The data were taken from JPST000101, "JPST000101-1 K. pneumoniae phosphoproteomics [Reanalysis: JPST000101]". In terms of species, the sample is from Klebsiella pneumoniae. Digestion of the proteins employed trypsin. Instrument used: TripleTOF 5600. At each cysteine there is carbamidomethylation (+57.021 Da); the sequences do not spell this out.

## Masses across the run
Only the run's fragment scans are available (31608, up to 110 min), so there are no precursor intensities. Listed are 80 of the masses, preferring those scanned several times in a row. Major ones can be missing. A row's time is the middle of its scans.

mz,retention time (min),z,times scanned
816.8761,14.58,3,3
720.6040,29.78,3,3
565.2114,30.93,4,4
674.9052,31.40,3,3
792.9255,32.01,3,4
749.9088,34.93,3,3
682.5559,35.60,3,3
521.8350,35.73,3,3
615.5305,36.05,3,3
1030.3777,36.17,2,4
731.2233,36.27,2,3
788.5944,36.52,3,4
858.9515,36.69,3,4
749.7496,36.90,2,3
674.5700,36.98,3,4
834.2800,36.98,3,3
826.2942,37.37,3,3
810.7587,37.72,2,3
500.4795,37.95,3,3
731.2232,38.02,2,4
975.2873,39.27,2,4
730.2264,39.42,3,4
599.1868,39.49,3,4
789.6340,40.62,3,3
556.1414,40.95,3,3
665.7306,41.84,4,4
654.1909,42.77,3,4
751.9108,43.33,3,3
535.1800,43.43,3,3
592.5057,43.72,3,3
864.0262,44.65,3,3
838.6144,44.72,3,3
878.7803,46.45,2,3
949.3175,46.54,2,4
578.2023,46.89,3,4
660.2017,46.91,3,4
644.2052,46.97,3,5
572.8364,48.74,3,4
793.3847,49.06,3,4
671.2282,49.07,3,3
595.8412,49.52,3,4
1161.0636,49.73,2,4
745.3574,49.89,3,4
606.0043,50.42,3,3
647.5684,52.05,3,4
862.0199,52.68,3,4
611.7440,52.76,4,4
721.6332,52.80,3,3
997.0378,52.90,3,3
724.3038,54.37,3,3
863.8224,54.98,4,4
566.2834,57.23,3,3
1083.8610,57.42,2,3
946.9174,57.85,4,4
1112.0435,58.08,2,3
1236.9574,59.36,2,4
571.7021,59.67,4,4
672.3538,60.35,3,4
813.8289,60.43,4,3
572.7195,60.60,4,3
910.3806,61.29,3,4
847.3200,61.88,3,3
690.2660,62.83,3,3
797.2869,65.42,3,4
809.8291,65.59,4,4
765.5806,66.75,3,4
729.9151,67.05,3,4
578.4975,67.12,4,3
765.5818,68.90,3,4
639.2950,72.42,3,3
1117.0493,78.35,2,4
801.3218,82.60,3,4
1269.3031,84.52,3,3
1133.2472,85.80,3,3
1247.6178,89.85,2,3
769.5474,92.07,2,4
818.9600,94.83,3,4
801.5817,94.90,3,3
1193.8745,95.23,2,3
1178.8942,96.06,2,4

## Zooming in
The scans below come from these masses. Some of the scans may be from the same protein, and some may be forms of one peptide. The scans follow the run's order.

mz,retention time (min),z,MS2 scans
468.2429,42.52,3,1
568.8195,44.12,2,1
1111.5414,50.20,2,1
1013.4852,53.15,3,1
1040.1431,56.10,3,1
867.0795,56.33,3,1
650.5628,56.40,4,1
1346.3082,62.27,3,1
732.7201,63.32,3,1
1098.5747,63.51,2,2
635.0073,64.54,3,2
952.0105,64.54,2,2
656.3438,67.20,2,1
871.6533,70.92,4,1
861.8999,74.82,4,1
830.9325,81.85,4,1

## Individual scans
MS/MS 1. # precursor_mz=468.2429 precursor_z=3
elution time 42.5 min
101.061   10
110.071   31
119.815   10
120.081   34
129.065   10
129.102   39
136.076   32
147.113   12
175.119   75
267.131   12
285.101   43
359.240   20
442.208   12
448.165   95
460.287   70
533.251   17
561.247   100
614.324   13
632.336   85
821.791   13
Peak annotations: [(175.12, "y1+"), (359.24, "y3+"), (460.29, "y4+"), (632.34, "y6+"), (285.10, "b2+"), (448.17, "b3+"), (561.25, "b4+"), (614.32, "y6-H2O+"), (533.25, "a4+"), (110.07, "imm. H"), (136.08, "imm. Y")]
Interpretation: M(ox)HYIPLGDTALR
Certainty: 99%
From: L-glyceraldehyde 3-phosphate reductase (gpr_1, A0A8D6SW41)

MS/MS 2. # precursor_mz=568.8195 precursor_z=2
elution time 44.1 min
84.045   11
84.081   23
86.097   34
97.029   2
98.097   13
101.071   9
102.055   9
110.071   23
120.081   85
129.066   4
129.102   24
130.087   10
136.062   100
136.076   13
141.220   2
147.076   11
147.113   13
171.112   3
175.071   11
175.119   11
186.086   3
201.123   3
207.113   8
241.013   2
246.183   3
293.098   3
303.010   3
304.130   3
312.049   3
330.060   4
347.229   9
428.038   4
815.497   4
Peak annotations: [(147.11, "y1+"), (246.18, "y2+"), (347.23, "y3+"), (815.50, "y8+"), (175.07, "b2+"), (129.10, "y1-H2O+"), (130.09, "y1-NH3+"), (304.13, "b3-H2O+"), (147.08, "a2+"), (84.05, "imm. Q-NH3"), (84.08, "imm. K-NH3"), (86.10, "imm. L/I"), (101.07, "imm. Q"), (120.08, "imm. F")]
Interpretation: SSFGGQIITVK
Certainty: 99%
From: Regulator of ribonuclease activity A (rraA, A6TGB9)

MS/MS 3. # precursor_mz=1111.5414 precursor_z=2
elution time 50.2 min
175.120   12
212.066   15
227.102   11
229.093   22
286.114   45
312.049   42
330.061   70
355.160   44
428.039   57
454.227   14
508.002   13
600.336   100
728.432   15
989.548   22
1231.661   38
Peak annotations: [(600.34, "y5+"), (728.43, "y6+"), (989.55, "y8+"), (1231.66, "y10+"), (229.09, "b2+"), (286.11, "b3+"), (212.07, "b2-NH3+"), (227.10, "int. PE"), (355.16, "int. PEQ"), (454.23, "int. PEQV")]
Interpretation: NNGFDGTDAVLEFNKPEQVK
Certainty: 90%
From: sn-glycerol-3-phosphate-binding periplasmic protein UgpB (KPZU09_57440, A0A919LUP8)

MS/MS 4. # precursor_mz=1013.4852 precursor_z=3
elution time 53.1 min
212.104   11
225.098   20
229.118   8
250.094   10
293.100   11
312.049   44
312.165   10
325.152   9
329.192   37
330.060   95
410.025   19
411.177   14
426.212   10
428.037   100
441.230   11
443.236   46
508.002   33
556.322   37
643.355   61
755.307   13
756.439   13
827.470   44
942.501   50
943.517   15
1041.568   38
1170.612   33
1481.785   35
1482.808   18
Peak annotations: [(329.19, "y3+"), (443.24, "y4+"), (556.32, "y5+"), (643.36, "y6+"), (756.44, "y7+"), (827.47, "y8+"), (942.50, "y9+"), (1041.57, "y10+"), (1170.61, "y11+"), (1481.79, "y14+"), (225.10, "b2+"), (411.18, "b3+"), (755.31, "b6+"), (312.17, "y3-NH3+"), (426.21, "y4-NH3+"), (212.10, "int. NP"), (229.12, "int. EV")]
Interpretation: SHWSEQQQTTEAGSPTLEVDALSLNPGR
Certainty: 90%
From: Transcriptional regulatory protein CpxR (yycF, A0A4P0XHL0)

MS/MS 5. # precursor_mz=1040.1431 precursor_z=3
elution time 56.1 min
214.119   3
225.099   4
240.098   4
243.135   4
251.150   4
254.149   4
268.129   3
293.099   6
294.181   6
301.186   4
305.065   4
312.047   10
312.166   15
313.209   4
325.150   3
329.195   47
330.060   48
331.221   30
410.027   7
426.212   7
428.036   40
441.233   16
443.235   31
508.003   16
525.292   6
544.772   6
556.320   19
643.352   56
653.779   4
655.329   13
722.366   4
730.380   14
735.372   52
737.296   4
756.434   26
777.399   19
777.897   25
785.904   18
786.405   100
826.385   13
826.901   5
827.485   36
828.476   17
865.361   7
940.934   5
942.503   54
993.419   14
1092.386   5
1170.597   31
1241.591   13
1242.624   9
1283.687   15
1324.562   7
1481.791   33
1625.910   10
Compared with scan 4, the neutral mass is about 79.97 Da heavier. Recurring here: scan 4's y4+, y5+, y6+, y7+, y8+, y9+, y11+ and y14+. Moved by the same mass: scan 4's b2+ to 305.07.
Peak annotations: [(329.20, "y3+"), (443.24, "y4+"), (556.32, "y5+"), (643.35, "y6+"), (756.43, "y7+"), (827.49, "y8+"), (942.50, "y9+"), (1170.60, "y11+"), (1283.69, "y12+"), (1481.79, "y14+"), (305.07, "b2+"), (312.17, "y3-NH3+"), (426.21, "y4-NH3+"), (737.30, "b6-H3PO4+"), (865.36, "b7-H3PO4+"), (993.42, "b8-H3PO4+"), (1324.56, "b11-H3PO4+"), (243.14, "int. LE"), (441.23, "int. PTLE"), (655.33, "int. PTLEVD")]
Interpretation: S(ph)HWSEQQQTTEAGSPTLEVDALSLNPGR
Certainty: 55%
Other possibilities: SHWS(ph)EQQQTTEAGSPTLEVDALSLNPGR, 45%
From: Transcriptional regulatory protein CpxR (yycF, A0A4P0XHL0)

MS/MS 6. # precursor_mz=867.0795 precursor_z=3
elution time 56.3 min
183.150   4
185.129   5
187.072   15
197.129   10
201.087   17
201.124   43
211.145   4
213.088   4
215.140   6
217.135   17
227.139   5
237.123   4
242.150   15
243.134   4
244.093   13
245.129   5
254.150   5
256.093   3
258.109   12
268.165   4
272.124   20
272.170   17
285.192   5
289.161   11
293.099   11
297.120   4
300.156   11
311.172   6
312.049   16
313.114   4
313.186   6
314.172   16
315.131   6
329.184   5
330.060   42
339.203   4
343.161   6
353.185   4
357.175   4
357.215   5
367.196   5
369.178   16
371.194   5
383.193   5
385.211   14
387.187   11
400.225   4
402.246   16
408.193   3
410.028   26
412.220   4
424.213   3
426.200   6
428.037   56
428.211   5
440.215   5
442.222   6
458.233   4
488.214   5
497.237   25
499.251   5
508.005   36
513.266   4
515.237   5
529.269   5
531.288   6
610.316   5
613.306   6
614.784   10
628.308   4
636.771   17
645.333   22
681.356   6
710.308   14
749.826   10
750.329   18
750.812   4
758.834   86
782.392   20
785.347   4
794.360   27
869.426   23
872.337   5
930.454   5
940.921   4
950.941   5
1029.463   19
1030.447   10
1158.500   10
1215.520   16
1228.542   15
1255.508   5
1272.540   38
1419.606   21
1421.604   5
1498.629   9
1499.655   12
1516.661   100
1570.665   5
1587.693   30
Peak annotations: [(289.16, "y2+"), (402.25, "y3+"), (531.29, "y4+"), (645.33, "y5+"), (782.39, "y6+"), (869.43, "y7+"), (1029.46, "y8+"), (1158.50, "y9+"), (1215.52, "y10+"), (1272.54, "y11+"), (636.77, "y11++"), (1419.61, "y12+"), (710.31, "y12++"), (1516.66, "y13+"), (758.83, "y13++"), (1587.69, "y14+"), (794.36, "y14++"), (950.94, "y17++"), (201.12, "b2+"), (387.19, "b4+"), (458.23, "b5+"), (515.24, "b6+"), (628.31, "y5-NH3+"), (383.19, "y6-NH3++"), (1255.51, "y11-NH3+"), (1498.63, "y13-H2O+"), (1499.66, "y13-NH3+"), (749.83, "y13-H2O++"), (750.33, "y13-NH3++"), (1570.67, "y14-NH3+"), (785.35, "y14-H2O++"), (254.15, "b3-H2O+"), (369.18, "b4-H2O+"), (440.22, "b5-H2O+"), (497.24, "b6-H2O+"), (610.32, "b7-H2O+"), (681.36, "b8-H2O+"), (185.13, "int. LA"), (187.07, "int. AD"), (201.09, "int. AE"), (215.14, "int. EI-CO"), (217.14, "int. PF-CO"), (242.15, "int. AGL"), (243.13, "int. EI"), (244.09, "int. NE"), (245.13, "int. PF"), (258.11, "int. ADA"), (272.12, "int. AAE"), (300.16, "int. LAD"), (313.19, "int. AGLA"), (314.17, "int. AEI"), (315.13, "int. ADAG"), (357.18, "int. NEI"), (371.19, "int. LADA"), (385.21, "int. LAAE"), (488.21, "int. PFGGE")]
Interpretation: SLADAGLAAEIAPFGGECSHNEINR
Certainty: 99%
From: Glycerol dehydrogenase (gldA_2, A0A332K5V0)

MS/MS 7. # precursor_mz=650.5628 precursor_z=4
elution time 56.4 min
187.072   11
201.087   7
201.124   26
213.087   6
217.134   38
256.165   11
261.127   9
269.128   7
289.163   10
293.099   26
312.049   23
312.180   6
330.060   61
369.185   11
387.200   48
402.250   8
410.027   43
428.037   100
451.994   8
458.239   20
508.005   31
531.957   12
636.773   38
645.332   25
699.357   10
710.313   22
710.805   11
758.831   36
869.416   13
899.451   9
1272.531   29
Same neutral mass as scan 6, in a different charge state and at about the same time. Recurring here: that scan's y2+, y3+, y5+, y7+, y11+, y11++, y12++ and y13++.
Peak annotations: [(289.16, "y2+"), (402.25, "y3+"), (645.33, "y5+"), (869.42, "y7+"), (1272.53, "y11+"), (636.77, "y11++"), (710.31, "y12++"), (758.83, "y13++"), (201.12, "b2+"), (699.36, "b8+"), (899.45, "b10+"), (256.17, "int. LAA")]
Interpretation: SLADAGLAAEIAPFGGECSHNEINR
Certainty: 90%
From: Glycerol dehydrogenase (gldA_2, A0A332K5V0)

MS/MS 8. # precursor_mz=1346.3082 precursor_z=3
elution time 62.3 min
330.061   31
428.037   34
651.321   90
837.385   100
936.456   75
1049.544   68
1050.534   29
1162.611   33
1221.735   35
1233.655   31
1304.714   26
Peak annotations: [(651.32, "y5+"), (837.39, "y7+"), (936.46, "y8+"), (1049.54, "y9+"), (1162.61, "y10+"), (1233.66, "y11+"), (1304.71, "y12+")]
Interpretation: LVAEAACAEGETIHNM(ox)PGGVDSDQVYAALLVADQYGQR isolated at M+2
Certainty: 55%
From: Glycerol dehydrogenase (gldA_2, A0A332K5V0), if the peptide is right

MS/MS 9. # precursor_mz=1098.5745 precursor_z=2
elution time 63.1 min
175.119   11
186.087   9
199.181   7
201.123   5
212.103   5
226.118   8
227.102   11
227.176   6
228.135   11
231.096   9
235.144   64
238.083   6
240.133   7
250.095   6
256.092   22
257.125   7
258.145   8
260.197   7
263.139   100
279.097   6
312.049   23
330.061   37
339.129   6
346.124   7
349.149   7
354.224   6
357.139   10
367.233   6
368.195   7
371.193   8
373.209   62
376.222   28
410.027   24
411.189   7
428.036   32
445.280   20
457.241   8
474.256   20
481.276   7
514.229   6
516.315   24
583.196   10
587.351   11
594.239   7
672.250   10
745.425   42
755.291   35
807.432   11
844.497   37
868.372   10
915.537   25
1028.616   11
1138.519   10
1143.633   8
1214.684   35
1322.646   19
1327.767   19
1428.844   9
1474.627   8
Peak annotations: [(373.21, "y3+"), (474.26, "y4+"), (807.43, "y7+"), (1138.52, "y10+"), (1322.65, "y12+"), (263.14, "b2+"), (376.22, "b3+"), (258.15, "y2-H2O+"), (235.14, "a2+")]
Interpretation: YVIINASIALSEDYVATPEK
Certainty: 90%
From: YfdX family protein (GJJ08_003295, A0A6B5N277)

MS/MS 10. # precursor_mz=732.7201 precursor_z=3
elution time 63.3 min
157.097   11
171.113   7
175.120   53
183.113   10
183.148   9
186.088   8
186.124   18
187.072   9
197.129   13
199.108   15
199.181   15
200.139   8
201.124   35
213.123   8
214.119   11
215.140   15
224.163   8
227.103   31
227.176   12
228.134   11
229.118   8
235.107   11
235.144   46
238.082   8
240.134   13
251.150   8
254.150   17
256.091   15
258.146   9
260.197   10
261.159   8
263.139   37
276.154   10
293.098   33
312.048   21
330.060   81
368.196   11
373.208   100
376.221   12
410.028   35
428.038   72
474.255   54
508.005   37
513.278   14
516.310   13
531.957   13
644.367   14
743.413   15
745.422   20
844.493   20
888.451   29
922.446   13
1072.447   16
Same neutral mass as scan 9, in a different charge state and at about the same time. Recurring here: scan 9's b2+, b3+, y3+ and y4+.
Peak annotations: [(276.15, "y2+"), (373.21, "y3+"), (474.26, "y4+"), (644.37, "y6+"), (922.45, "y8+"), (263.14, "b2+"), (376.22, "b3+"), (258.15, "y2-H2O+"), (229.12, "y4-NH3++"), (743.41, "b7-H2O+"), (235.14, "a2+")]
Interpretation: YVIINASIALSEDYVATPEK
Certainty: 90%
From: YfdX family protein (GJJ08_003295, A0A6B5N277)

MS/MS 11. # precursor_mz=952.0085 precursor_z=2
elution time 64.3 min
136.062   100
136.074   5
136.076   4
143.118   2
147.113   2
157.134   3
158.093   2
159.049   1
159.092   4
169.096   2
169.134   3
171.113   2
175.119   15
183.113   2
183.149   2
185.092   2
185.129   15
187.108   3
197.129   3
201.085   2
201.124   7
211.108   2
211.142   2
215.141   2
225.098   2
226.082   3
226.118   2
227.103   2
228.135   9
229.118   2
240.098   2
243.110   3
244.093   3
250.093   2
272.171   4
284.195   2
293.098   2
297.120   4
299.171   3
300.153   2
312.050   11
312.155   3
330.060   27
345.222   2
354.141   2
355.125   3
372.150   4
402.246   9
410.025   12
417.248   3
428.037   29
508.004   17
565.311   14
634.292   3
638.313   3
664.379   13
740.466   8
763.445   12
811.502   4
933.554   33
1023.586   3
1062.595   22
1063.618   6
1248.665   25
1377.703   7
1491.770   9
Peak annotations: [(175.12, "y1+"), (345.22, "y3+"), (402.25, "y4+"), (565.31, "y5+"), (664.38, "y6+"), (763.45, "y7+"), (933.55, "y9+"), (1062.60, "y10+"), (1248.67, "y11+"), (1377.70, "y12+"), (1491.77, "y13+"), (185.13, "b2+"), (284.20, "b3+"), (158.09, "y1-NH3+"), (638.31, "b6-NH3+"), (157.13, "a2+"), (228.14, "int. GAV"), (299.17, "int. AVQ"), (300.15, "int. EGL"), (354.14, "int. QNE-H2O"), (372.15, "int. QNE"), (136.08, "imm. Y"), (159.09, "imm. W")]
Interpretation: LAVQNEWEGLVVYGAVR
Certainty: 99%
From: Regulator of ribonuclease activity A (rraA, A6TGB9)

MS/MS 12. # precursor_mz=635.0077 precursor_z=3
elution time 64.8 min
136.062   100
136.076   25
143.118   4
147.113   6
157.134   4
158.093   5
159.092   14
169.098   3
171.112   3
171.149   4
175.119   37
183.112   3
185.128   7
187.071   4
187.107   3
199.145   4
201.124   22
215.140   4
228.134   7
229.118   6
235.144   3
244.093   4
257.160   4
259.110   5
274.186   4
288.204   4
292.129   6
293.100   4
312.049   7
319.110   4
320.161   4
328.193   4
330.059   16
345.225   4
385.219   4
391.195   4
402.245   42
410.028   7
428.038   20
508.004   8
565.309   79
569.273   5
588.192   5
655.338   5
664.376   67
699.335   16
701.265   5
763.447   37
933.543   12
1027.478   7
The same neutral mass as scan 11, in a different charge state. The peaks in common include scan 11's b2+, y1+, y3+, y4+, y5+, y6+, y7+ and y9+.
Peak annotations: [(175.12, "y1+"), (274.19, "y2+"), (345.23, "y3+"), (402.25, "y4+"), (565.31, "y5+"), (664.38, "y6+"), (763.45, "y7+"), (933.54, "y9+"), (185.13, "b2+"), (655.34, "b6+"), (1027.48, "b9+"), (158.09, "y1-NH3+"), (257.16, "y2-NH3+"), (328.19, "y3-NH3+"), (385.22, "y4-NH3+"), (157.13, "a2+"), (143.12, "int. AV-CO"), (171.11, "int. AV"), (171.15, "int. VV-CO"), (187.07, "int. EG"), (199.15, "int. VV"), (228.13, "int. VQ"), (244.09, "int. NE"), (292.13, "int. YGA"), (320.16, "int. VYG"), (391.20, "int. VYGA"), (136.08, "imm. Y"), (159.09, "imm. W")]
Interpretation: LAVQNEWEGLVVYGAVR
Certainty: 99%
From: Regulator of ribonuclease activity A (rraA, A6TGB9)

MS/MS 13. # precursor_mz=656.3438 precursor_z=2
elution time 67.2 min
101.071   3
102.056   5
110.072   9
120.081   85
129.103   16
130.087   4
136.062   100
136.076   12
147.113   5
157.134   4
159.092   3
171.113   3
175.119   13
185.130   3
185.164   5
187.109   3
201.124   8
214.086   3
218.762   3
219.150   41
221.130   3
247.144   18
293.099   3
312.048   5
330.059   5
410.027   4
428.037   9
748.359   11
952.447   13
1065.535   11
Peak annotations: [(175.12, "y1+"), (748.36, "y6+"), (952.45, "y8+"), (1065.54, "y9+"), (247.14, "b2+"), (219.15, "a2+"), (171.11, "int. LG"), (102.06, "imm. E"), (120.08, "imm. F")]
Interpretation: FVLGFAEEMLR
Certainty: 90%
From: Glycerol dehydrogenase (gldA_2, A0A332K5V0)

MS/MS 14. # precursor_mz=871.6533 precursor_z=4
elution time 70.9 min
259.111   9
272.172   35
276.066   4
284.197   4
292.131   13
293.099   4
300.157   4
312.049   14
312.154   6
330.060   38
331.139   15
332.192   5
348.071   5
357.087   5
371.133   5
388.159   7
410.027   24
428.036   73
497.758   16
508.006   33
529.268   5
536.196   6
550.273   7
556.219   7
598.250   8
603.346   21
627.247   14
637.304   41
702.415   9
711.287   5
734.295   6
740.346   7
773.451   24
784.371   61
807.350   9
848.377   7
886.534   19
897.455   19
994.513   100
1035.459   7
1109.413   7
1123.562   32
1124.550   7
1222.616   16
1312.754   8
Peak annotations: [(550.27, "y5+"), (637.30, "y6+"), (784.37, "y7+"), (897.46, "y8+"), (994.51, "y9+"), (497.76, "y9++"), (1222.62, "y11+"), (536.20, "int. YQED")]
Interpretation: (ac)-M(ox)KYDTSELCDIYQEDVNVVEPLFSNFGGR
Certainty: 85%
From: Regulator of ribonuclease activity A (rraA, A6TGB9)

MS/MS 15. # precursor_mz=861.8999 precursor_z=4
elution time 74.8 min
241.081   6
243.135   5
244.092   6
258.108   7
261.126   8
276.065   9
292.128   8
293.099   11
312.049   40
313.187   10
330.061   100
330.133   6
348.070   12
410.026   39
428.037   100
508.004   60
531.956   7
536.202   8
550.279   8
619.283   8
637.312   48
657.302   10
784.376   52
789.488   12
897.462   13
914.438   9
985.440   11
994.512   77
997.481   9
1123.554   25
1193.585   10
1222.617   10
Peak annotations: [(550.28, "y5+"), (637.31, "y6+"), (784.38, "y7+"), (897.46, "y8+"), (994.51, "y9+"), (1123.55, "y10+"), (1222.62, "y11+"), (313.19, "int. VNV"), (536.20, "int. YQED")]
Interpretation: M(ox)KYDTSELCDIYQEDVNVVEPLFSNFGGR isolated at M+3
Certainty: 85%
From: Regulator of ribonuclease activity A (rraA, A6TGB9)

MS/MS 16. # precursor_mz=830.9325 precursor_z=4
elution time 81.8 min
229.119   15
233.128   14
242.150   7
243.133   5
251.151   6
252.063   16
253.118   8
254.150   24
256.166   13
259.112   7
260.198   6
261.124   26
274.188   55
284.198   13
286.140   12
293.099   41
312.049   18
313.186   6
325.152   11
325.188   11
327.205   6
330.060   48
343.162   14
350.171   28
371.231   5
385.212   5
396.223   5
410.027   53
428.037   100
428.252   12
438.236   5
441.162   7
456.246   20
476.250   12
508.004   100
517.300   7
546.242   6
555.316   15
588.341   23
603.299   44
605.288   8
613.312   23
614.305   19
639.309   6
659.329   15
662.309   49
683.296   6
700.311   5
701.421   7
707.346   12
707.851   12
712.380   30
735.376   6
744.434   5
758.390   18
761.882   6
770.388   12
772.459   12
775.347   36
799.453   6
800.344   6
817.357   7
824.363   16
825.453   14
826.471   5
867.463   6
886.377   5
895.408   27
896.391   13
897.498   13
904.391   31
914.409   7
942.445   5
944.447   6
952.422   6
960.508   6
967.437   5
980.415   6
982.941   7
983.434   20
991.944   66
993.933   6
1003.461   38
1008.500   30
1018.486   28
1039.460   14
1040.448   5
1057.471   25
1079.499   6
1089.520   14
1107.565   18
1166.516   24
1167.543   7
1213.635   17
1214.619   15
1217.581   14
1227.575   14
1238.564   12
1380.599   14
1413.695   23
Peak annotations: [(274.19, "y2+"), (476.25, "y4+"), (605.29, "y5+"), (662.31, "y6+"), (1018.49, "y10+"), (1089.52, "y11+"), (1217.58, "y13+"), (1413.70, "y15+"), (707.35, "y15++"), (343.16, "b3+"), (700.31, "b6+"), (942.45, "b8+"), (1057.47, "b9+"), (1227.58, "b11+"), (325.15, "b3-H2O+"), (441.16, "b4-NH3+"), (683.30, "b6-NH3+"), (1039.46, "b9-H2O+"), (1040.45, "b9-NH3+"), (1107.57, "parent+++"), (707.85, "y15++ isotope")]
Interpretation: QVDDLEELDIGIQALAAIPVGAAGEGIGESDVR
Certainty: 90%
From: Regulator of ribonuclease activity A (rraA, A6TGB9)

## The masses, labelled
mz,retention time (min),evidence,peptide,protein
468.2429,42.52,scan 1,M(ox)HYIPLGDTALR,L-glyceraldehyde 3-phosphate reductase (A0A8D6SW41)
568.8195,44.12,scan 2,SSFGGQIITVK,rraA
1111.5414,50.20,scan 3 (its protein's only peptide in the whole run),NNGFDGTDAVLEFNKPEQVK,sn-glycerol-3-phosphate-binding periplasmic protein UgpB (A0A919LUP8) (rests on one peptide)
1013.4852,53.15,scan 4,SHWSEQQQTTEAGSPTLEVDALSLNPGR,yycF
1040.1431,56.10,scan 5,S(ph)HWSEQQQTTEAGSPTLEVDALSLNPGR (site uncertain),yycF
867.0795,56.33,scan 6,SLADAGLAAEIAPFGGECSHNEINR,Glycerol dehydrogenase (A0A332K5V0)
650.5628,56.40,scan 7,SLADAGLAAEIAPFGGECSHNEINR,Glycerol dehydrogenase (A0A332K5V0)
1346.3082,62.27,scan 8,LVAEAACAEGETIHNM(ox)PGGVDSDQVYAALLVADQYGQR isolated at M+2 (uncertain),"Glycerol dehydrogenase (A0A332K5V0), if the peptide is right"
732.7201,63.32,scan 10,YVIINASIALSEDYVATPEK,YfdX family protein (A0A6B5N277)
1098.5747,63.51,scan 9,YVIINASIALSEDYVATPEK,YfdX family protein (A0A6B5N277)
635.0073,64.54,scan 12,LAVQNEWEGLVVYGAVR,rraA
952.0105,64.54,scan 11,LAVQNEWEGLVVYGAVR,rraA
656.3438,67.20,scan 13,FVLGFAEEMLR,Glycerol dehydrogenase (A0A332K5V0)
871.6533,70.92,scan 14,(ac)-M(ox)KYDTSELCDIYQEDVNVVEPLFSNFGGR,rraA
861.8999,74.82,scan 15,M(ox)KYDTSELCDIYQEDVNVVEPLFSNFGGR isolated at M+3,rraA
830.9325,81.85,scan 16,QVDDLEELDIGIQALAAIPVGAAGEGIGESDVR,rraA

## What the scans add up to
- Scans 2, 11, 12, 14, 15 and 16: 4 peptides of Regulator of ribonuclease activity A (rraA, A6TGB9). These scans cover residues 1-40 and 81-130 of its 161 residues.
- Scans 6, 7 and 13: 2 peptides of Glycerol dehydrogenase (gldA_2, A0A332K5V0). These scans cover residues 39-49 and 51-75 of its 367 residues. Scan 8 may belong here too.